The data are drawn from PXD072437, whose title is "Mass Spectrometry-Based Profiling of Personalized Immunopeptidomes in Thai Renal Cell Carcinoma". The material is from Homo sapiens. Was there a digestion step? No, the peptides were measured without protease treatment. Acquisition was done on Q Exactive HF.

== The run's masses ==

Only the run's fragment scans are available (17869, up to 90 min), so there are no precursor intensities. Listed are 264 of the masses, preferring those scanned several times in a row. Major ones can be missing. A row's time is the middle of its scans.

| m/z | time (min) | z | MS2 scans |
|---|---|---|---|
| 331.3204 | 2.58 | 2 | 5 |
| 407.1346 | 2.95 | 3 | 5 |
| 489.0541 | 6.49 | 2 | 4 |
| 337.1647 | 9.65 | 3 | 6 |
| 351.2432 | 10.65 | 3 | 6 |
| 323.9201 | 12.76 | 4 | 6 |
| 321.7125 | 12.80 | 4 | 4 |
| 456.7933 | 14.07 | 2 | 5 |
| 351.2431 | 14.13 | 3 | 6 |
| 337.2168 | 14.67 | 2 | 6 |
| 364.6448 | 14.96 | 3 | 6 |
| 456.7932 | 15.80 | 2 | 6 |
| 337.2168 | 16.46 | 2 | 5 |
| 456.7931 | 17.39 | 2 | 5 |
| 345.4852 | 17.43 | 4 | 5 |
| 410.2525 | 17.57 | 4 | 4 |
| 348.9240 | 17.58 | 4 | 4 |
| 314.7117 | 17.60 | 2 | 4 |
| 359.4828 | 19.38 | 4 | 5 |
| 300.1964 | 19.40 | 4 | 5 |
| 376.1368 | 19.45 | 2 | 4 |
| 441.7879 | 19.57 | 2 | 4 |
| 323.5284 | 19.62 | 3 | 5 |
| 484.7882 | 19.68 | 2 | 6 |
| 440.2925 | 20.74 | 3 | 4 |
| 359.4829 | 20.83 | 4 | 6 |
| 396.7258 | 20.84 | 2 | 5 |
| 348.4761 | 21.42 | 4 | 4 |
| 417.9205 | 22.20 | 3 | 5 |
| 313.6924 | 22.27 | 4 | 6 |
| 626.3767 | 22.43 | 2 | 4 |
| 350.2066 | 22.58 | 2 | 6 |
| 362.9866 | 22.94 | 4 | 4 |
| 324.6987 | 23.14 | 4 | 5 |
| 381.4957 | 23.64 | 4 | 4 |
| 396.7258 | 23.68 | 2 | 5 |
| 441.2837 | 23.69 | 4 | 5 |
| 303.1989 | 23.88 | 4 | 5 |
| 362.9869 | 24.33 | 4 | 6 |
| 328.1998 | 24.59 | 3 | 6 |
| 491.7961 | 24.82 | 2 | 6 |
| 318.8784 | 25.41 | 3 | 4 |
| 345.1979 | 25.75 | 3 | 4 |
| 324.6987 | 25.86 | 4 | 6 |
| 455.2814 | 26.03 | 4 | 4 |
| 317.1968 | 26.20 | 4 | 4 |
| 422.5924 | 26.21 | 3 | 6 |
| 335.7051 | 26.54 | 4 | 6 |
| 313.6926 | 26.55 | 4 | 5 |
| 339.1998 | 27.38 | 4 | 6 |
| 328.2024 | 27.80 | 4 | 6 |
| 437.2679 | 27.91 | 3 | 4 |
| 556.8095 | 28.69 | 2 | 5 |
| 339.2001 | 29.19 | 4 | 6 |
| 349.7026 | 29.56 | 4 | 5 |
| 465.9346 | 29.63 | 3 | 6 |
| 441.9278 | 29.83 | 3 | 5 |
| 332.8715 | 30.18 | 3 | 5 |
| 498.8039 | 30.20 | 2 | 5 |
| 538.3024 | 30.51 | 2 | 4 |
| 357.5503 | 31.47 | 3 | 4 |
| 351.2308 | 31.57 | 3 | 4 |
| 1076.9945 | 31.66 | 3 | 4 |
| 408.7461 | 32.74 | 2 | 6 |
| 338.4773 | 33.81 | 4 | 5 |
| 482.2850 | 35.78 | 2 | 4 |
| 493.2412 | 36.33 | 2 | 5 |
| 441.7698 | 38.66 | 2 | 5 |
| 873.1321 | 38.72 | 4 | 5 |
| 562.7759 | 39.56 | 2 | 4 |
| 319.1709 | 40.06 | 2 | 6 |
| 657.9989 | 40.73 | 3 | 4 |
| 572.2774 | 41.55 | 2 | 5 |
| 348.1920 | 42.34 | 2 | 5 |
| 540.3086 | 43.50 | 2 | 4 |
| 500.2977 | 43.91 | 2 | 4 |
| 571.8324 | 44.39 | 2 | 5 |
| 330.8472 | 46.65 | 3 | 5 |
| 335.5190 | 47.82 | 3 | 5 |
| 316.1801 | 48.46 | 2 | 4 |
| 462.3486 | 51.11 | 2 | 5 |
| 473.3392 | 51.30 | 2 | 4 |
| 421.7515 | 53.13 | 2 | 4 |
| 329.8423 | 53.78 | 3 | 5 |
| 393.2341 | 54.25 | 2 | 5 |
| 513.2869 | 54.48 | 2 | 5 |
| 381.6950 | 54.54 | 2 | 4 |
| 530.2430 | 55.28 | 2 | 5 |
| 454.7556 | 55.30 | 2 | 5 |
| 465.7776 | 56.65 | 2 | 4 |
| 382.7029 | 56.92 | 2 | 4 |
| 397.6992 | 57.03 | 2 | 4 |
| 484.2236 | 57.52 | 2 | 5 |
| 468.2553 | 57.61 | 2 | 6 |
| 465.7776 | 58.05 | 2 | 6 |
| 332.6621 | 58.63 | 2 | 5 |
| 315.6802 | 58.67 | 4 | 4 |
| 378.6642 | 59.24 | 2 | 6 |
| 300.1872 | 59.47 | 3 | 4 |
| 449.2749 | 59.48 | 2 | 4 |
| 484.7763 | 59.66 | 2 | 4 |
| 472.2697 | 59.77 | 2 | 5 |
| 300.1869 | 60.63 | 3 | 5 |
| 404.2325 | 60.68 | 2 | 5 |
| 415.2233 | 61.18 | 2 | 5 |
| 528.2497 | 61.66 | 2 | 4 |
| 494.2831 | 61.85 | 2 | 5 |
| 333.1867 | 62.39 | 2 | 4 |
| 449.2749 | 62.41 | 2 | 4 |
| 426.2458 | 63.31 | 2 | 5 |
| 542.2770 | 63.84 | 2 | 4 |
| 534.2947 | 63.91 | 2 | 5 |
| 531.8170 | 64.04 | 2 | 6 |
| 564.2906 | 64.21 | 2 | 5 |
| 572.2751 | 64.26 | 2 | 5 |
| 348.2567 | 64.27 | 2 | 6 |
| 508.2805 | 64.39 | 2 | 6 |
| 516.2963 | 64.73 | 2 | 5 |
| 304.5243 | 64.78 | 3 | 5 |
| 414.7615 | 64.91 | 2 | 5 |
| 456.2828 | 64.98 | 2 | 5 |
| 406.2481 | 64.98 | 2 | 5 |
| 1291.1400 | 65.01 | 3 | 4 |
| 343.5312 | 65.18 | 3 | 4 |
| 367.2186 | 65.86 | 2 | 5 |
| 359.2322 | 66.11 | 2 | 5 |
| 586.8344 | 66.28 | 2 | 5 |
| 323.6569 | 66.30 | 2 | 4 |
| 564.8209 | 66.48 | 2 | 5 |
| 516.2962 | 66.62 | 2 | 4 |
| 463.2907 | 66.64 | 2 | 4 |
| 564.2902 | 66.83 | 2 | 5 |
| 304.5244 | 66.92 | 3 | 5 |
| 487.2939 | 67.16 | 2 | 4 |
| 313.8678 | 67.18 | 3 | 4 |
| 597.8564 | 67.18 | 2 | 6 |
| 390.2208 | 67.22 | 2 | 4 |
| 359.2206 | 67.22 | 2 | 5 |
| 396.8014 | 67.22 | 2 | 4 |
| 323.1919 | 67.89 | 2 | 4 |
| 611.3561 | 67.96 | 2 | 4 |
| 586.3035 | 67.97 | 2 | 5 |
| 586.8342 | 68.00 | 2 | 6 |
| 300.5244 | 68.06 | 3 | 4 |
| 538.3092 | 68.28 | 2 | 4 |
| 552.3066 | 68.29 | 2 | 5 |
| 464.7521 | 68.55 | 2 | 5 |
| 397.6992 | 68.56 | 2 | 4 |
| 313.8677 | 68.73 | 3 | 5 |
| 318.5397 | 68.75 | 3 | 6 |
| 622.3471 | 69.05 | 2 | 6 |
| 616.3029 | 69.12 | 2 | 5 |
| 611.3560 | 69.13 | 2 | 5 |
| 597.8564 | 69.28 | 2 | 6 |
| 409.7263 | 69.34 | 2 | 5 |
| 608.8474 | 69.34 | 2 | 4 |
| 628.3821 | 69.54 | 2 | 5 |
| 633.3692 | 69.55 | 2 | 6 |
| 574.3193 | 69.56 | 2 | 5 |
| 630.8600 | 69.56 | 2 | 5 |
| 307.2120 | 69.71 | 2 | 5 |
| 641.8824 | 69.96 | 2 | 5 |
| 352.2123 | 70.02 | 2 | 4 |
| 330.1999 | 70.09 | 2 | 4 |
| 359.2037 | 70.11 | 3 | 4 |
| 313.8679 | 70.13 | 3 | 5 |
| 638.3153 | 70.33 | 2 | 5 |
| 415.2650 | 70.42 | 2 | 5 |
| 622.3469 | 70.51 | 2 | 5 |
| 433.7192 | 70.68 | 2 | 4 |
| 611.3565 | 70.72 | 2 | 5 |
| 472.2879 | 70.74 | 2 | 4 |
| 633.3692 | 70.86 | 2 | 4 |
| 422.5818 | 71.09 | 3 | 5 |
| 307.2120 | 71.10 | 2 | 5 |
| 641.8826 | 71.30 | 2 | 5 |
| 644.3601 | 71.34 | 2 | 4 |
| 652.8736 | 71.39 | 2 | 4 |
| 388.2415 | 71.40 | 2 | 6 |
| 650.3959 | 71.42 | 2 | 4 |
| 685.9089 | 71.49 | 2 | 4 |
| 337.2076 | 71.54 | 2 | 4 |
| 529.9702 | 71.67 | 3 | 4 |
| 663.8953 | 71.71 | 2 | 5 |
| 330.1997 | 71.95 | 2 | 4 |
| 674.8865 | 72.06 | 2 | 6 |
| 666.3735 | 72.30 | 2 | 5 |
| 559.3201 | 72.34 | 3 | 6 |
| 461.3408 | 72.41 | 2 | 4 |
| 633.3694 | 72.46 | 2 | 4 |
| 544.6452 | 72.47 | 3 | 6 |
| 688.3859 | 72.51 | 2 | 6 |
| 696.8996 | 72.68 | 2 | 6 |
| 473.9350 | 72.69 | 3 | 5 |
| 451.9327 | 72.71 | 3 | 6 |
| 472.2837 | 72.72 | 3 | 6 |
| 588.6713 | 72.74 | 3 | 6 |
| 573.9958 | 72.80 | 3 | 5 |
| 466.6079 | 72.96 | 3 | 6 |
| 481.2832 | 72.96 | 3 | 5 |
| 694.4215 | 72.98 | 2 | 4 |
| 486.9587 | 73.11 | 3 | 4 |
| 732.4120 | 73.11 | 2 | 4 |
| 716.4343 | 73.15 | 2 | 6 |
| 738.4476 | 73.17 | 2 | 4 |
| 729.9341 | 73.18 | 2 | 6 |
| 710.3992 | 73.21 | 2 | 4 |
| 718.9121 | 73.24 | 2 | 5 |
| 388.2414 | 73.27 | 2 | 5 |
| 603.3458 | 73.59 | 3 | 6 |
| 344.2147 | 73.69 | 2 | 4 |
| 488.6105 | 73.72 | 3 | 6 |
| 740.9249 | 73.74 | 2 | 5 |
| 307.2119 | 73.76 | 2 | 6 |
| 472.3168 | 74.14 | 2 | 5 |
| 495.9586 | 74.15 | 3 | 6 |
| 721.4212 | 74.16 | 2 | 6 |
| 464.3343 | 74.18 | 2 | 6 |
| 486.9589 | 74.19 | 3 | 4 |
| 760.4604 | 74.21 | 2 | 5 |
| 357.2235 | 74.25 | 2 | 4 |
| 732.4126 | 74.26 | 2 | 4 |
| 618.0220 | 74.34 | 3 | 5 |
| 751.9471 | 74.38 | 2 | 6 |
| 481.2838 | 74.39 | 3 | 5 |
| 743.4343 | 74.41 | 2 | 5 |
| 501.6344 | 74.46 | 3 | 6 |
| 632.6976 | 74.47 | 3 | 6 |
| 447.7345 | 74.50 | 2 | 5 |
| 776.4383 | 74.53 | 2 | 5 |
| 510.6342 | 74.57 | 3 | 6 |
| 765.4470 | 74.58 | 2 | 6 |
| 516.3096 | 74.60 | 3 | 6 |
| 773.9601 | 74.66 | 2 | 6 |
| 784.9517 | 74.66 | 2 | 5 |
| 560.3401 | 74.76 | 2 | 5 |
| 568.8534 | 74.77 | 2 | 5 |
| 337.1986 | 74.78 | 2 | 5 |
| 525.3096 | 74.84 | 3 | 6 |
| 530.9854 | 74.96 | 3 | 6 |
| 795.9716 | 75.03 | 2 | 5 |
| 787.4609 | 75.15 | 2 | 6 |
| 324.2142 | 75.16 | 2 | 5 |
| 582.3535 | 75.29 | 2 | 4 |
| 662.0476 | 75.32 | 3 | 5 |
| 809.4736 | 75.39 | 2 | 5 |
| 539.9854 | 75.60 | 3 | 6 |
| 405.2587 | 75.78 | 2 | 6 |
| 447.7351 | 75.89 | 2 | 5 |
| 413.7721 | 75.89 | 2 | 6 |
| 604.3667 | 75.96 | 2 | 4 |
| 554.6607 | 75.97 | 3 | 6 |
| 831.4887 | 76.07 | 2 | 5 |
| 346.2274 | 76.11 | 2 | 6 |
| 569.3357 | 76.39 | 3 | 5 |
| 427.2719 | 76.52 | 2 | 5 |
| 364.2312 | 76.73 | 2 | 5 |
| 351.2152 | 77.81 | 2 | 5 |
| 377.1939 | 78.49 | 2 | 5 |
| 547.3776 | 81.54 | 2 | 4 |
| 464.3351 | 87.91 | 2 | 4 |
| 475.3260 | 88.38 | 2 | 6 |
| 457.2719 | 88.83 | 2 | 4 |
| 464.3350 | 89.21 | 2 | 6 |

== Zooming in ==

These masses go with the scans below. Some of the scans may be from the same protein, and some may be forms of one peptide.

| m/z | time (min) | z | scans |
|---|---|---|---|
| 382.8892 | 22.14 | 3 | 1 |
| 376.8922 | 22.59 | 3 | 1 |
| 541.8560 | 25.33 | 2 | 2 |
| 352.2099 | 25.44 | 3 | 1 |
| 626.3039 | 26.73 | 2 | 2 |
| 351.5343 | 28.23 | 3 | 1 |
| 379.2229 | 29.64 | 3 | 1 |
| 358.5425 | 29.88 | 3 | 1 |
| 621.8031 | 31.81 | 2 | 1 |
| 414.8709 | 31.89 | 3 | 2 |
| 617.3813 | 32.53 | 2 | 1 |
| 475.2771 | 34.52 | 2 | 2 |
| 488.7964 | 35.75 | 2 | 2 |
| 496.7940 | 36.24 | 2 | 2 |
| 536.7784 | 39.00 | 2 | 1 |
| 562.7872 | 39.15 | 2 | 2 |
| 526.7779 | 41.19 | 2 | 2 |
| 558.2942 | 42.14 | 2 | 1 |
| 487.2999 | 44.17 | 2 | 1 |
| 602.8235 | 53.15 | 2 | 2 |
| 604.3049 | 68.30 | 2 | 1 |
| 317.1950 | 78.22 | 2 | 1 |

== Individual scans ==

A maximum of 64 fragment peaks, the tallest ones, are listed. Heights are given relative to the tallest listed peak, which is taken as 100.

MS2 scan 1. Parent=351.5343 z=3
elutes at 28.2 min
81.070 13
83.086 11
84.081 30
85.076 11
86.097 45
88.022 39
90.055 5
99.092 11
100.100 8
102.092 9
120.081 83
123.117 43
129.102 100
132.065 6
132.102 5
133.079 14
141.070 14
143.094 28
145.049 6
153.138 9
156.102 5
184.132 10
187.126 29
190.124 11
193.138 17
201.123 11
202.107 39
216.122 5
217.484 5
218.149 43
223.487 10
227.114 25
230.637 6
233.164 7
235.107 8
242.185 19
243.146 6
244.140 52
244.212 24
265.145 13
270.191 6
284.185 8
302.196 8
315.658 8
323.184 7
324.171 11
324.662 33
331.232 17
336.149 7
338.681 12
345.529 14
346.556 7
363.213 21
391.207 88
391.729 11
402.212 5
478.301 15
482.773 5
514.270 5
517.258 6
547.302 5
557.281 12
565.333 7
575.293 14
Proposed sequence: SRFPSFLKA
Match confidence: 99%
From: RNA-binding protein 42 (RBM42, Q9BTD8)
Explained peaks:
90.06	y1
218.15	y2
331.23	y3
478.30	y4
565.33	y5
244.14	b2
391.21	b3
575.29	b5
201.12	y2-NH3
323.18	y6-NH3 2+
227.11	b2-NH3
557.28	b5-H2O
363.21	a3
345.53	p-H2O 3+
84.08	K-NH3 immonium
86.10	L/I immonium
120.08	F immonium

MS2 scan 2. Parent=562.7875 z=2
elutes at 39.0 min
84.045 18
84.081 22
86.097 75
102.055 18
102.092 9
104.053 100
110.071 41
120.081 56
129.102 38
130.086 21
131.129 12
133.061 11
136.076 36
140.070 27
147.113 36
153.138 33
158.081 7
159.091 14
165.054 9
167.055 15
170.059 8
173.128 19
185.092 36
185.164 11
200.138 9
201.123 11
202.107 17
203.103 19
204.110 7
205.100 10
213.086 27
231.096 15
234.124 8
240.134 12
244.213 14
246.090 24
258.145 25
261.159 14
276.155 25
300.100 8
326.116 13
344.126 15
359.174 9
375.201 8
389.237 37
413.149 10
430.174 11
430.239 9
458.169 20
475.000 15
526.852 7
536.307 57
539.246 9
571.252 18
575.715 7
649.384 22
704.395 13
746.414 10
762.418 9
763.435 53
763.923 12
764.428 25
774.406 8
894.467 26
Proposed sequence: ETMNIFLEK
Match confidence: 99%
From: TATA-binding protein-associated factor 172 (BTAF1, O14981)
Explained peaks:
147.11	y1
276.16	y2
389.24	y3
536.31	y4
649.38	y5
763.44	y6
894.47	y7
231.10	b2
129.10	y1-H2O
130.09	y1-NH3
258.15	y2-H2O
746.41	y6-NH3
213.09	b2-H2O
344.13	b3-H2O
458.17	b4-H2O
571.25	b5-H2O
102.06	a1
203.10	a2
246.09	int(MN)
261.16	int(IF)
359.17	int(MNI)
375.20	int(NIF)
84.05	E-H2O immonium
84.08	K-NH3 immonium
86.10	L/I immonium
104.05	M immonium
120.08	F immonium

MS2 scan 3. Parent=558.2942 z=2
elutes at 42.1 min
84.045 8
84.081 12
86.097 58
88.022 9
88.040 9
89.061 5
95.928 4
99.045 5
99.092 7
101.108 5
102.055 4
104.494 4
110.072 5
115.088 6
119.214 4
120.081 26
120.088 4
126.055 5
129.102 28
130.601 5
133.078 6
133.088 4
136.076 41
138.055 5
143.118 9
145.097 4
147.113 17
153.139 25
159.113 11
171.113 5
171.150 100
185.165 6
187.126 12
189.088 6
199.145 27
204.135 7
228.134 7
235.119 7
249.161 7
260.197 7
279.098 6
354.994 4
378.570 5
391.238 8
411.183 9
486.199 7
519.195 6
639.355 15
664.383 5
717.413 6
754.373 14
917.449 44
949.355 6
Proposed sequence: VVYDTFMLK
Match confidence: 99%
From: Histone deacetylase 5 (HDAC5, Q9UQL6)
Explained peaks:
147.11	y1
260.20	y2
391.24	y3
639.36	y5
917.45	y7
199.15	b2
129.10	y1-H2O
171.15	a2
279.10	int(YD)
84.08	K-NH3 immonium
86.10	L/I immonium
88.04	D immonium
101.11	K immonium
120.08	F immonium
136.08	Y immonium

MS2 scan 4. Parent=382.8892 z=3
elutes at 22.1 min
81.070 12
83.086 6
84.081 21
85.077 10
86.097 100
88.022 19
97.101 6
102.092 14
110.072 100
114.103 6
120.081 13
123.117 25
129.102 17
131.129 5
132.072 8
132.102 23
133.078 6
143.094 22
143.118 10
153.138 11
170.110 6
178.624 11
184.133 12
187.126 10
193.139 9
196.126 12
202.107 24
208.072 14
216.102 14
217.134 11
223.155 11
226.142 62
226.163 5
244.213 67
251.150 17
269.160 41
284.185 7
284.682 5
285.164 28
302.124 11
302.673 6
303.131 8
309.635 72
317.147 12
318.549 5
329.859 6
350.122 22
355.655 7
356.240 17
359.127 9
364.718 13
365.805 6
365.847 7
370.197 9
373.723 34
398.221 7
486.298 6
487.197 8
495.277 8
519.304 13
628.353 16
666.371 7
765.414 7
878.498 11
Proposed sequence: RQVPFHLHI
Match confidence: 98%
From: Eukaryotic translation initiation factor 3 subunit C-like protein (EIF3CL, B5ME19) (or a close relative)
Explained peaks:
132.10	y1
269.16	y2
519.30	y4
666.37	y5
285.16	b2
628.35	b5
765.41	b6
878.50	b7
251.15	y2-H2O
356.24	a3
398.22	int(FHL)
86.10	L/I immonium
110.07	H immonium
120.08	F immonium

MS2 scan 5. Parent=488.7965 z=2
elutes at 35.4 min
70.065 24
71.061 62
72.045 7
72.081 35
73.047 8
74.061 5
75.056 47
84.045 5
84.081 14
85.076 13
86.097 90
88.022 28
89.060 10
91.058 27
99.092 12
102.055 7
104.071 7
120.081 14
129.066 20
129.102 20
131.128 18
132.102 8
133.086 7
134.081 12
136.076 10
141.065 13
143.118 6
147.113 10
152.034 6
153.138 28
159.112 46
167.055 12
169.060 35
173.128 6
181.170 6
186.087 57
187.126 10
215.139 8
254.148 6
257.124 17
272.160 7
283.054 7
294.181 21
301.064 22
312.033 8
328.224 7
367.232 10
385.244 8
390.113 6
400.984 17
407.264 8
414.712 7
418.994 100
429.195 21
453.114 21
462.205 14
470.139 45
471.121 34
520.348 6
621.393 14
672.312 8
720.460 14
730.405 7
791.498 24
Proposed sequence: GQAVTLIFK
Match confidence: 99%
From: Mitochondrial glycine transporter (SLC25A38, Q96DW6)
Explained peaks:
147.11	y1
294.18	y2
407.26	y3
520.35	y4
621.39	y5
720.46	y6
791.50	y7
186.09	b2
257.12	b3
129.10	y1-H2O
169.06	b2-NH3
254.15	int(AVT-H2O)
272.16	int(AVT)
328.22	int(TLI)
385.24	int(AVTL)
72.08	V immonium
74.06	T immonium
84.05	Q-NH3 immonium
84.08	K-NH3 immonium
86.10	L/I immonium
120.08	F immonium

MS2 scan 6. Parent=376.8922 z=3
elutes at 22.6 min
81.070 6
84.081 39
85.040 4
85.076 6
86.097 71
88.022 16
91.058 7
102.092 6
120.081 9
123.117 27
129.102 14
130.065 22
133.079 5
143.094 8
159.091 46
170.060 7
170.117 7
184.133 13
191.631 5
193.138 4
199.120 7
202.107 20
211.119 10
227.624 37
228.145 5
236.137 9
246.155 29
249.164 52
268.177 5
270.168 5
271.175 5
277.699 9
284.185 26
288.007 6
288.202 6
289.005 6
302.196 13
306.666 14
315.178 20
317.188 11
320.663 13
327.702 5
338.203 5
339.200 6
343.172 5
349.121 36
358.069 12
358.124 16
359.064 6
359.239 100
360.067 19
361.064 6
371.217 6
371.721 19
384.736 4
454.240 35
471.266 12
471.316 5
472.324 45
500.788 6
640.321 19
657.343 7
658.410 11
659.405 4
Proposed sequence: KRADWLARL
Match confidence: 99%
From: Dehydrodolichyl diphosphate synthase complex subunit DHDDS (DHDDS, Q86SQ9)
Explained peaks:
288.20	y2
359.24	y3
472.32	y4
500.79	y8 2+
471.27	b4
236.14	b4 2+
657.34	b5
271.18	y2-NH3
268.18	b2-NH3
454.24	b4-NH3
227.62	b4-NH3 2+
640.32	b5-NH3
320.66	b5-NH3 2+
371.22	p-NH3 3+
228.15	int(RA)
343.17	int(RAD)
84.08	K-NH3 immonium
86.10	L/I immonium
159.09	W immonium

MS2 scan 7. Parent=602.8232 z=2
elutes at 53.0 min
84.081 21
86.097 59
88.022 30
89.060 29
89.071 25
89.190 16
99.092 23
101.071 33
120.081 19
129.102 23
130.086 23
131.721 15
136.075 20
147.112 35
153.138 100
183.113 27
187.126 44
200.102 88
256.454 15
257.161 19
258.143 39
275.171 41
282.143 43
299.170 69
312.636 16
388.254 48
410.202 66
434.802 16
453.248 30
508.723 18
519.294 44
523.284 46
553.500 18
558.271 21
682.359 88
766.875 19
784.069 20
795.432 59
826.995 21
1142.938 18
Proposed sequence: [Gln->pyro-Glu]-QVAQLYMIQK
Match confidence: 99%
From: Membrane-associated phosphatidylinositol transfer protein 1 (PITPNM1, O00562)
Explained peaks:
147.11	y1
275.17	y2
388.25	y3
519.29	y4
682.36	y5
282.14	b3
410.20	b4
523.28	b5
129.10	y1-H2O
130.09	y1-NH3
257.16	y2-H2O
258.14	y2-NH3
183.11	a2
200.10	int(AQ)
299.17	int(VAQ)
84.08	K-NH3 immonium
86.10	L/I immonium
101.07	Q immonium
136.08	Y immonium

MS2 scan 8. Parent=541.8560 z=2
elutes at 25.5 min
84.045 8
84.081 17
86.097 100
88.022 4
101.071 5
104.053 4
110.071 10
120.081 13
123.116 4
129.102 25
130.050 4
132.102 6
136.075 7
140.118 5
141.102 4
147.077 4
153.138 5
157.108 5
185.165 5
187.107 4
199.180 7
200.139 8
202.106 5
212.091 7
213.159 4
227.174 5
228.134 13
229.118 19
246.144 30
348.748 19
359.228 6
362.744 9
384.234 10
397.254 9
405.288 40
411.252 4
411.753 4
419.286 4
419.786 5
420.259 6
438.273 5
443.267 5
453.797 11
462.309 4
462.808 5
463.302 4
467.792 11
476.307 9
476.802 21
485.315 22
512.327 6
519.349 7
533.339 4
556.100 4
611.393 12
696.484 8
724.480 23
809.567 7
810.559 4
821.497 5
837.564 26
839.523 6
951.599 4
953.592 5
Proposed sequence: RQVKVILNI
Match confidence: 98%
From: Sodium/myo-inositol cotransporter (SLC5A3, P53794)
Explained peaks:
132.10	y1
246.14	y2
359.23	y3
384.23	b3
512.33	b4
611.39	b5
724.48	b6
362.74	b6 2+
837.56	b7
419.29	b7 2+
951.60	b8
476.31	b8 2+
228.13	y2-H2O
229.12	y2-NH3
467.79	b8-NH3 2+
696.48	a6
809.57	a7
533.34	p-NH3 2+
185.17	int(VI-CO)
199.18	int(IL-CO)
213.16	int(VI)
227.17	int(IL)
84.05	Q-NH3 immonium
84.08	K-NH3 immonium
86.10	L/I immonium
101.07	Q immonium

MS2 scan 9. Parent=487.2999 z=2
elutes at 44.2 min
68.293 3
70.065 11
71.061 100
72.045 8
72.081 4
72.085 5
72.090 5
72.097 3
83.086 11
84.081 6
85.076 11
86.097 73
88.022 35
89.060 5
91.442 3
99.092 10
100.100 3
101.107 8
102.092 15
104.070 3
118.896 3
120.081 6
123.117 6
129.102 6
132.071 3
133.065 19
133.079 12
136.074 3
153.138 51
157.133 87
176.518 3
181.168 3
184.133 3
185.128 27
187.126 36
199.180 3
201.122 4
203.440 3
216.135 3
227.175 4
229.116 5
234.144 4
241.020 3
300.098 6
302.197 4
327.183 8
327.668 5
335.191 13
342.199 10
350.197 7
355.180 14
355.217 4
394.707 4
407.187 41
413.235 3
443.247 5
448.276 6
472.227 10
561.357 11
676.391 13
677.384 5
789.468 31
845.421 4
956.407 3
Proposed sequence: AILDISKTI
Match confidence: 95%
From: Protein phosphatase 1 regulatory subunit 26 (PPP1R26, Q5T8A7)
Explained peaks:
448.28	y4
561.36	y5
676.39	y6
789.47	y7
185.13	b2
413.24	b4
157.13	a2
342.20	int(ILD)
84.08	K-NH3 immonium
86.10	L/I immonium
101.11	K immonium

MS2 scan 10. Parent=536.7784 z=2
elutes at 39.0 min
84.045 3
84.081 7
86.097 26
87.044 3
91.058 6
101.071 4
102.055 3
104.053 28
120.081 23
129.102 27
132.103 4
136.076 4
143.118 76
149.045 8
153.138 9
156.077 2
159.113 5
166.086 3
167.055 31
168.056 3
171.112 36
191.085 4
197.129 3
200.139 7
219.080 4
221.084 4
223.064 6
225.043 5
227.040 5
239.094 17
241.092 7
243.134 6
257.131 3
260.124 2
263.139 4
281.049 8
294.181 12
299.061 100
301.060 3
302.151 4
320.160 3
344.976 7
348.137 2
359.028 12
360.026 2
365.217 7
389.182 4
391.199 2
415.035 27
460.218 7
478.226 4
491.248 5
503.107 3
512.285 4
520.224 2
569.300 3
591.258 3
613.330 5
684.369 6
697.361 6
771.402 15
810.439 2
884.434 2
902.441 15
Proposed sequence: AVMSATFAKF
Match confidence: 99%
From: Cytoplasmic dynein 1 intermediate chain 2 (DYNC1I2, Q13409)
Explained peaks:
166.09	y1
294.18	y2
365.22	y3
512.29	y4
613.33	y5
684.37	y6
771.40	y7
902.44	y8
171.11	b2
302.15	b3
389.18	b4
460.22	b5
884.43	y8-H2O
143.12	a2
260.12	int(SAT)
320.16	int(ATF)
391.20	int(ATFA)
84.08	K-NH3 immonium
104.05	M immonium
120.08	F immonium

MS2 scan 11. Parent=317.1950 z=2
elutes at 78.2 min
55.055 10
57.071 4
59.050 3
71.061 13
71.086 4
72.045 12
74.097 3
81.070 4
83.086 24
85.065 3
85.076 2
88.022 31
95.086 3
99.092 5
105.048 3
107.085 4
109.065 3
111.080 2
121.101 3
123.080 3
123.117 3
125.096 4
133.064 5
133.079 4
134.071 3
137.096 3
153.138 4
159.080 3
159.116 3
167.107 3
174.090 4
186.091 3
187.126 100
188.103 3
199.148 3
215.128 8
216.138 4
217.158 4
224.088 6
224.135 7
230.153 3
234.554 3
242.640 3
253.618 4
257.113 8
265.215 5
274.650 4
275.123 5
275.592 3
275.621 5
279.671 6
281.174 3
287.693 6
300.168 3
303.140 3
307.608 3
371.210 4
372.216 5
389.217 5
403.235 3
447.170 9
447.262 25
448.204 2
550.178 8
Proposed sequence: unknown

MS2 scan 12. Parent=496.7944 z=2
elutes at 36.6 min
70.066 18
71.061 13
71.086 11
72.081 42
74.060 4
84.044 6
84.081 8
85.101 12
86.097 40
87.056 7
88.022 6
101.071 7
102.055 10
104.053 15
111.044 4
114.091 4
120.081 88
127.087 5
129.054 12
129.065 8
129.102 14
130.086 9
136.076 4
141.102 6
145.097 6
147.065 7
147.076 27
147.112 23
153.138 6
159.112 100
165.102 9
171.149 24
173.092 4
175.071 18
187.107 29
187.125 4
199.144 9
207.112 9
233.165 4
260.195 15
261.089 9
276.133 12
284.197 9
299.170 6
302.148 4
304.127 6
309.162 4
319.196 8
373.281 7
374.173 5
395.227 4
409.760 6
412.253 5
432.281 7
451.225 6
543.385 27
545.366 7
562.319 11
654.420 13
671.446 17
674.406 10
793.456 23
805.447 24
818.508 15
Proposed sequence: SSFQGLILK
Match confidence: 99%
From: Zinc finger protein 354A (ZNF354A, O60765)
Explained peaks:
147.11	y1
260.20	y2
373.28	y3
543.39	y5
671.45	y6
818.51	y7
409.76	y7 2+
175.07	b2
129.10	y1-H2O
130.09	y1-NH3
654.42	y6-NH3
304.13	b3-H2O
147.08	a2
284.20	int(GLI)
299.17	int(QGL)
412.25	int(QGLI)
84.04	Q-NH3 immonium
84.08	K-NH3 immonium
86.10	L/I immonium
101.07	Q immonium
120.08	F immonium

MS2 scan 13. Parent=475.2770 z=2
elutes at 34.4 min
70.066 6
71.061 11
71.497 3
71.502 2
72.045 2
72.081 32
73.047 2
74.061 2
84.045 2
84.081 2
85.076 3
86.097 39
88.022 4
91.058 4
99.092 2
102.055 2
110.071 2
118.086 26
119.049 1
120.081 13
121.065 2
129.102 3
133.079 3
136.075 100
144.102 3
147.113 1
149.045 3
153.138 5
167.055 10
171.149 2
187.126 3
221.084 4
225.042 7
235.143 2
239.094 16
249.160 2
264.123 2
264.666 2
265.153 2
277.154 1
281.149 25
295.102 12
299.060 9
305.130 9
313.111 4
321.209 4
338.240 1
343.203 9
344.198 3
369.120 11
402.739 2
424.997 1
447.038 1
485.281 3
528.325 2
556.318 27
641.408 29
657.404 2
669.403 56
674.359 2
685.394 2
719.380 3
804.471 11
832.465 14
Proposed sequence: TVGARALYV
Match confidence: 80%
From: Protein O-mannosyl-transferase TMTC2 (TMTC2, Q8N394), if the peptide is right
Explained peaks:
118.09	y1
281.15	y2
485.28	b5
556.32	b6
669.40	b7
832.47	b8
74.06	a1
528.33	a6
641.41	a7
804.47	a8
249.16	int(LY-CO)
277.15	int(LY)
72.08	V immonium
86.10	L/I immonium
136.08	Y immonium

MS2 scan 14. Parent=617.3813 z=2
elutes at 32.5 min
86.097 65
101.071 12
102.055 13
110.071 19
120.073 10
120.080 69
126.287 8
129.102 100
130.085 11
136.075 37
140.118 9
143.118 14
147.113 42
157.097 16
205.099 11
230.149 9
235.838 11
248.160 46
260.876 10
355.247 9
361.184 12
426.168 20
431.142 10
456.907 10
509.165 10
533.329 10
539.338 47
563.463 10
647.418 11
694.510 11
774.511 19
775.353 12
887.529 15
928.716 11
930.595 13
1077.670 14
Proposed sequence: GVFGVKISVVTK
Match confidence: 99%
From: Active breakpoint cluster region-related protein (ABR, Q12979)
Explained peaks:
147.11	y1
248.16	y2
533.33	y5
774.51	y7
930.60	y9
1077.67	y10
539.34	y10 2+
157.10	b2
361.18	b4
887.53	b9
130.09	y1-NH3
230.15	y2-H2O
129.10	a2
205.10	int(FG)
86.10	L/I immonium
120.08	F immonium

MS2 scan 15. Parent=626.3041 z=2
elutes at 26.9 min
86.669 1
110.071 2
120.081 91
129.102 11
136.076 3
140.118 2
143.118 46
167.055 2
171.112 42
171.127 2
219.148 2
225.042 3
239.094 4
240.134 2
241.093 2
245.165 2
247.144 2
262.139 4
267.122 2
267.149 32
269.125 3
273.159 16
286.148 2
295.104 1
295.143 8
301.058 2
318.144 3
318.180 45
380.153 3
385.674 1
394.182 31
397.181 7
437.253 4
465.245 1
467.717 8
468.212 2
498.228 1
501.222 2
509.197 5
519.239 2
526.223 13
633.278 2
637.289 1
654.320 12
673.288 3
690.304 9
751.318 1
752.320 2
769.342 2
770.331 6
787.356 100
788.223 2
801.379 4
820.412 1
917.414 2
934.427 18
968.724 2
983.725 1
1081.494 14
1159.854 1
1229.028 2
Proposed sequence: AVFFPGNQEKD
Match confidence: 99%
From: Transmembrane glycoprotein NMB (GPNMB, Q14956)
Explained peaks:
262.14	y2
519.24	y4
633.28	y5
690.30	y6
787.36	y7
394.18	y7 2+
934.43	y8
467.72	y8 2+
1081.49	y9
171.11	b2
318.18	b3
465.25	b4
769.34	y7-H2O
770.33	y7-NH3
143.12	a2
437.25	a4
219.15	int(VF-CO)
247.14	int(VF)
267.15	int(FF-CO)
269.13	int(PGN)
295.14	int(FF)
397.18	int(PGNQ)
526.22	int(PGNQE)
654.32	int(PGNQEK)
120.08	F immonium

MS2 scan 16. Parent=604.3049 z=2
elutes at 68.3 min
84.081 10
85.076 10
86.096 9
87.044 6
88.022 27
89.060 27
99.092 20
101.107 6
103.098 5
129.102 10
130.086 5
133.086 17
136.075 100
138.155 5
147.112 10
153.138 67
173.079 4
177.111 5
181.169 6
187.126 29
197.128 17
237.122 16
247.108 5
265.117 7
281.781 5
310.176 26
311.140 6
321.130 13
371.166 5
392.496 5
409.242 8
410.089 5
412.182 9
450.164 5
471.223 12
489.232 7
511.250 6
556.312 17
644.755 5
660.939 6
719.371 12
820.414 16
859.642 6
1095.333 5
Proposed sequence: [Gln->pyro-Glu]-QIYTYFVYK
Match confidence: 99%
From: Translocation protein SEC63 homolog (SEC63, Q9UGP8)
Explained peaks:
147.11	y1
310.18	y2
409.24	y3
556.31	y4
719.37	y5
820.41	y6
489.23	b4
129.10	y1-H2O
130.09	y1-NH3
471.22	b4-H2O
197.13	a2
237.12	int(YT-CO)
247.11	int(YT-H2O)
265.12	int(YT)
311.14	int(YF)
412.18	int(TYF)
511.25	int(TYFV)
84.08	K-NH3 immonium
86.10	L/I immonium
101.11	K immonium
136.08	Y immonium

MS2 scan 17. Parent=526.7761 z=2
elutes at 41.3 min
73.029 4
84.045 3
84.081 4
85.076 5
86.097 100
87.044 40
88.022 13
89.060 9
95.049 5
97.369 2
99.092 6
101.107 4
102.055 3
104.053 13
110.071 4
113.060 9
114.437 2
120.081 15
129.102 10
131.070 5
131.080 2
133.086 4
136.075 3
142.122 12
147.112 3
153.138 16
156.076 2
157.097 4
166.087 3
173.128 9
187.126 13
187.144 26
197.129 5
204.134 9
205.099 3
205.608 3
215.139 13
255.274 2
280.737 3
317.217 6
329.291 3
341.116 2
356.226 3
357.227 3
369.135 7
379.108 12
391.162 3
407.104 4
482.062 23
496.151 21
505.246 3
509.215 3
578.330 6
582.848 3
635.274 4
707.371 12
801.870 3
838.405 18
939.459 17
Proposed sequence: ITMENFLGK
Match confidence: 99%
From: Arylsulfatase L (ARSL, P51690)
Explained peaks:
147.11	y1
204.13	y2
317.22	y3
578.33	y5
707.37	y6
838.41	y7
939.46	y8
215.14	b2
129.10	y1-H2O
197.13	b2-H2O
187.14	a2
391.16	int(ENF)
84.05	E-H2O immonium
84.08	K-NH3 immonium
86.10	L/I immonium
101.11	K immonium
102.06	E immonium
104.05	M immonium
120.08	F immonium

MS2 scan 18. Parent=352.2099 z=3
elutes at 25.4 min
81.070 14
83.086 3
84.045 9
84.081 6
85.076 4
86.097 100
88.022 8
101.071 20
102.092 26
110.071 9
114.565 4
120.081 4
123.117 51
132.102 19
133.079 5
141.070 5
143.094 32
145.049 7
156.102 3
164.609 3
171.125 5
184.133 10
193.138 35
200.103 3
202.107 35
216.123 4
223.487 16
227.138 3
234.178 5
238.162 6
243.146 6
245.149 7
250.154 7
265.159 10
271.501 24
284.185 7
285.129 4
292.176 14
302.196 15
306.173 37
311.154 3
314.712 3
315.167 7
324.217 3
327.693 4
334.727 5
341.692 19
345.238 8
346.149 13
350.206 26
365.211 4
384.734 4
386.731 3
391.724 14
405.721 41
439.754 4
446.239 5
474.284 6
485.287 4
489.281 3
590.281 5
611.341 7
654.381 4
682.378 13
Proposed sequence: RLFGHAQLI
Match confidence: 95%
From: Transmembrane protein 9B (TMEM9B, Q9NQ34)
Explained peaks:
132.10	y1
474.28	b4
611.34	b5
306.17	b5 2+
682.38	b6
341.69	b6 2+
405.72	b7 2+
654.38	a6
84.05	Q-NH3 immonium
86.10	L/I immonium
101.07	Q immonium
110.07	H immonium
120.08	F immonium

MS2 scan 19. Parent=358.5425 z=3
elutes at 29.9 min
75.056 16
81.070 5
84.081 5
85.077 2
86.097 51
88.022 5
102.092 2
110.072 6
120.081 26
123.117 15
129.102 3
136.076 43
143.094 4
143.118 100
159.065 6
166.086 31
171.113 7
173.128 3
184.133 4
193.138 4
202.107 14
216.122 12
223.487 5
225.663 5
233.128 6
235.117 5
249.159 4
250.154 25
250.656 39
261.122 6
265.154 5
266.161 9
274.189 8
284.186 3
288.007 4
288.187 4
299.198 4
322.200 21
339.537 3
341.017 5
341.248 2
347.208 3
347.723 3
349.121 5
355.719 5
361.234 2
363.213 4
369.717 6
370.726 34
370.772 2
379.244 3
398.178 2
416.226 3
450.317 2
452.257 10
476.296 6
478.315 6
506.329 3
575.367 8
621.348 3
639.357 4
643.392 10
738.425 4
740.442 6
Proposed sequence: GIYPHKLVF
Match confidence: 98%
From: Large ribosomal subunit protein eL6 (RPL6, Q02878)
Explained peaks:
166.09	y1
265.15	y2
506.33	y4
643.39	y5
322.20	y5 2+
740.44	y6
370.73	y6 2+
452.26	y7 2+
339.54	y8 3+
171.11	b2
143.12	a2
233.13	int(YP-CO)
235.12	int(PH)
261.12	int(YP)
266.16	int(HK)
363.21	int(PHK)
379.24	int(HKL)
476.30	int(PHKL)
478.32	int(HKLV)
575.37	int(PHKLV)
84.08	K-NH3 immonium
86.10	L/I immonium
110.07	H immonium
120.08	F immonium
136.08	Y immonium

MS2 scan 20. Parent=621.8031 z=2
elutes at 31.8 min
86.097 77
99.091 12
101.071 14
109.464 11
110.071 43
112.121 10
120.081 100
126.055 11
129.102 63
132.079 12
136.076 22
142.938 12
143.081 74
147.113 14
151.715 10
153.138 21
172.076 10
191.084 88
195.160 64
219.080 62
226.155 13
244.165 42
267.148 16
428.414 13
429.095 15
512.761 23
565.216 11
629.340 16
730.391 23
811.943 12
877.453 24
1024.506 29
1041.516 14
Proposed sequence: SMFFTHTFPK
Match confidence: 99%
From: Histidine-rich glycoprotein (HRG, P04196)
Explained peaks:
147.11	y1
244.17	y2
629.34	y5
730.39	y6
877.45	y7
512.76	y8 2+
219.08	b2
129.10	y1-H2O
226.16	y2-H2O
191.08	a2
110.07	H immonium
120.08	F immonium

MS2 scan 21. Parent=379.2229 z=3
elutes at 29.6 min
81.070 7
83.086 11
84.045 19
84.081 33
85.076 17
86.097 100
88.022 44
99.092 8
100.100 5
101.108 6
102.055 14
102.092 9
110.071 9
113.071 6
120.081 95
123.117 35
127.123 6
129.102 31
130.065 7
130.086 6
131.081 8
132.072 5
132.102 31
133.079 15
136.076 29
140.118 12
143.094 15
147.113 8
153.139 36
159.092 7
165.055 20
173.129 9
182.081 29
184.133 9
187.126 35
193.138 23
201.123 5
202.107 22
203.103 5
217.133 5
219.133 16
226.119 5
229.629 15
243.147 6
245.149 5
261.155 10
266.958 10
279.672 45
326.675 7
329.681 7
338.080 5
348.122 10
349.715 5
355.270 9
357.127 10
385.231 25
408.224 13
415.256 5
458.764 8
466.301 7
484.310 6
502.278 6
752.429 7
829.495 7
Proposed sequence: KLIEPFFNK
Match confidence: 90%
From: Poly(A)-specific ribonuclease PARN (PARN, O95453)
Explained peaks:
147.11	y1
261.16	y2
131.08	y2 2+
408.22	y3
326.68	y5 2+
355.27	b3
484.31	b4
129.10	y1-H2O
130.09	y1-NH3
466.30	b4-H2O
101.11	a1
84.05	E-H2O immonium
84.08	K-NH3 immonium
86.10	L/I immonium
102.06	E immonium
120.08	F immonium

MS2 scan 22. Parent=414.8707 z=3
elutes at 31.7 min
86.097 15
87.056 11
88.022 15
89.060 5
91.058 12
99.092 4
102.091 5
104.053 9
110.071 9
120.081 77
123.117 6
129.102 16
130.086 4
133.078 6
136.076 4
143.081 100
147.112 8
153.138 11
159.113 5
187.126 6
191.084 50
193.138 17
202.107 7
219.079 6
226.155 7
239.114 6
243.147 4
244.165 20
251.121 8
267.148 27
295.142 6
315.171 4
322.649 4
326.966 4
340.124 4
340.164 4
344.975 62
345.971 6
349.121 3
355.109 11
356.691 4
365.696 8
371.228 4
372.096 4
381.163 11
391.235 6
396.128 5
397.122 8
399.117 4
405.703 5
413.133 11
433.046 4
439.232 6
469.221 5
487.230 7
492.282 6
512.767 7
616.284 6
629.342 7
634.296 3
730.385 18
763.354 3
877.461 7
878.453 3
Same neutral mass as scan 20, at another charge and at about the same time. Shared peaks include that scan's b2, y1, y2, y5, y6, y7 and y8 2+.
Proposed sequence: SMFFTHTFPK
Match confidence: 99%
From: Histidine-rich glycoprotein (HRG, P04196)
Explained peaks:
147.11	y1
244.17	y2
391.24	y3
492.28	y4
629.34	y5
315.17	y5 2+
730.39	y6
365.70	y6 2+
877.46	y7
439.23	y7 2+
512.77	y8 2+
219.08	b2
129.10	y1-H2O
130.09	y1-NH3
226.16	y2-H2O
356.69	y6-H2O 2+
191.08	a2
340.16	int(THT)
487.23	int(FTHT)
104.05	M immonium
110.07	H immonium
120.08	F immonium

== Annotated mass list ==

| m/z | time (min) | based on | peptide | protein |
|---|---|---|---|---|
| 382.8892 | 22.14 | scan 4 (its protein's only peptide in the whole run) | RQVPFHLHI | EIF3CL (or a close relative) (rests on one peptide) |
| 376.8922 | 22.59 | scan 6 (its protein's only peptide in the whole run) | KRADWLARL | DHDDS (rests on one peptide) |
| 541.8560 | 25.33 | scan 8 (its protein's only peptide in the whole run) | RQVKVILNI | SLC5A3 (rests on one peptide) |
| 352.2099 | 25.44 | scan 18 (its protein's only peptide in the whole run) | RLFGHAQLI | TMEM9B (rests on one peptide) |
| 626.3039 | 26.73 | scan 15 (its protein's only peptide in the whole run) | AVFFPGNQEKD | GPNMB (rests on one peptide) |
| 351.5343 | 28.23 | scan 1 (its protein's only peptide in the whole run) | SRFPSFLKA | RBM42 (rests on one peptide) |
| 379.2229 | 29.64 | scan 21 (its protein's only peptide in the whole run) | KLIEPFFNK | PARN (rests on one peptide) |
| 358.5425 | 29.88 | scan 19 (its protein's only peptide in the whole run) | GIYPHKLVF | RPL6 (rests on one peptide) |
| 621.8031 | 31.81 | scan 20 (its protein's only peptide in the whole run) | SMFFTHTFPK | HRG (rests on one peptide) |
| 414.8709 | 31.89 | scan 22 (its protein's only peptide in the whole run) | SMFFTHTFPK | HRG (rests on one peptide) |
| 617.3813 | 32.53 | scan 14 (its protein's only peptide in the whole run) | GVFGVKISVVTK | ABR (rests on one peptide) |
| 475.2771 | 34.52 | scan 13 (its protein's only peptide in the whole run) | TVGARALYV (uncertain) | TMTC2, if the peptide is right (rests on one peptide) |
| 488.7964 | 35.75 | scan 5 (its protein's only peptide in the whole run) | GQAVTLIFK | SLC25A38 (rests on one peptide) |
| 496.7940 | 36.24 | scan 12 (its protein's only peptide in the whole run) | SSFQGLILK | ZNF354A (rests on one peptide) |
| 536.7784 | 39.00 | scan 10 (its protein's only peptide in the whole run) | AVMSATFAKF | DYNC1I2 (rests on one peptide) |
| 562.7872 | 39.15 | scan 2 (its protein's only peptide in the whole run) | ETMNIFLEK | BTAF1 (rests on one peptide) |
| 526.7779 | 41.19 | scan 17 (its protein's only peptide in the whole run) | ITMENFLGK | ARSL (rests on one peptide) |
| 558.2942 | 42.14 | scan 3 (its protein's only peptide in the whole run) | VVYDTFMLK | HDAC5 (rests on one peptide) |
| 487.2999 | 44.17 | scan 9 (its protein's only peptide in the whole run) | AILDISKTI | PPP1R26 (rests on one peptide) |
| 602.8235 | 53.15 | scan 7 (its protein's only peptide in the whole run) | [Gln->pyro-Glu]-QVAQLYMIQK | PITPNM1 (rests on one peptide) |
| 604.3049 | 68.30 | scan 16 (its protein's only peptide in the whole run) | [Gln->pyro-Glu]-QIYTYFVYK | SEC63 (rests on one peptide) |
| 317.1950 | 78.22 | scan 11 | no label | - |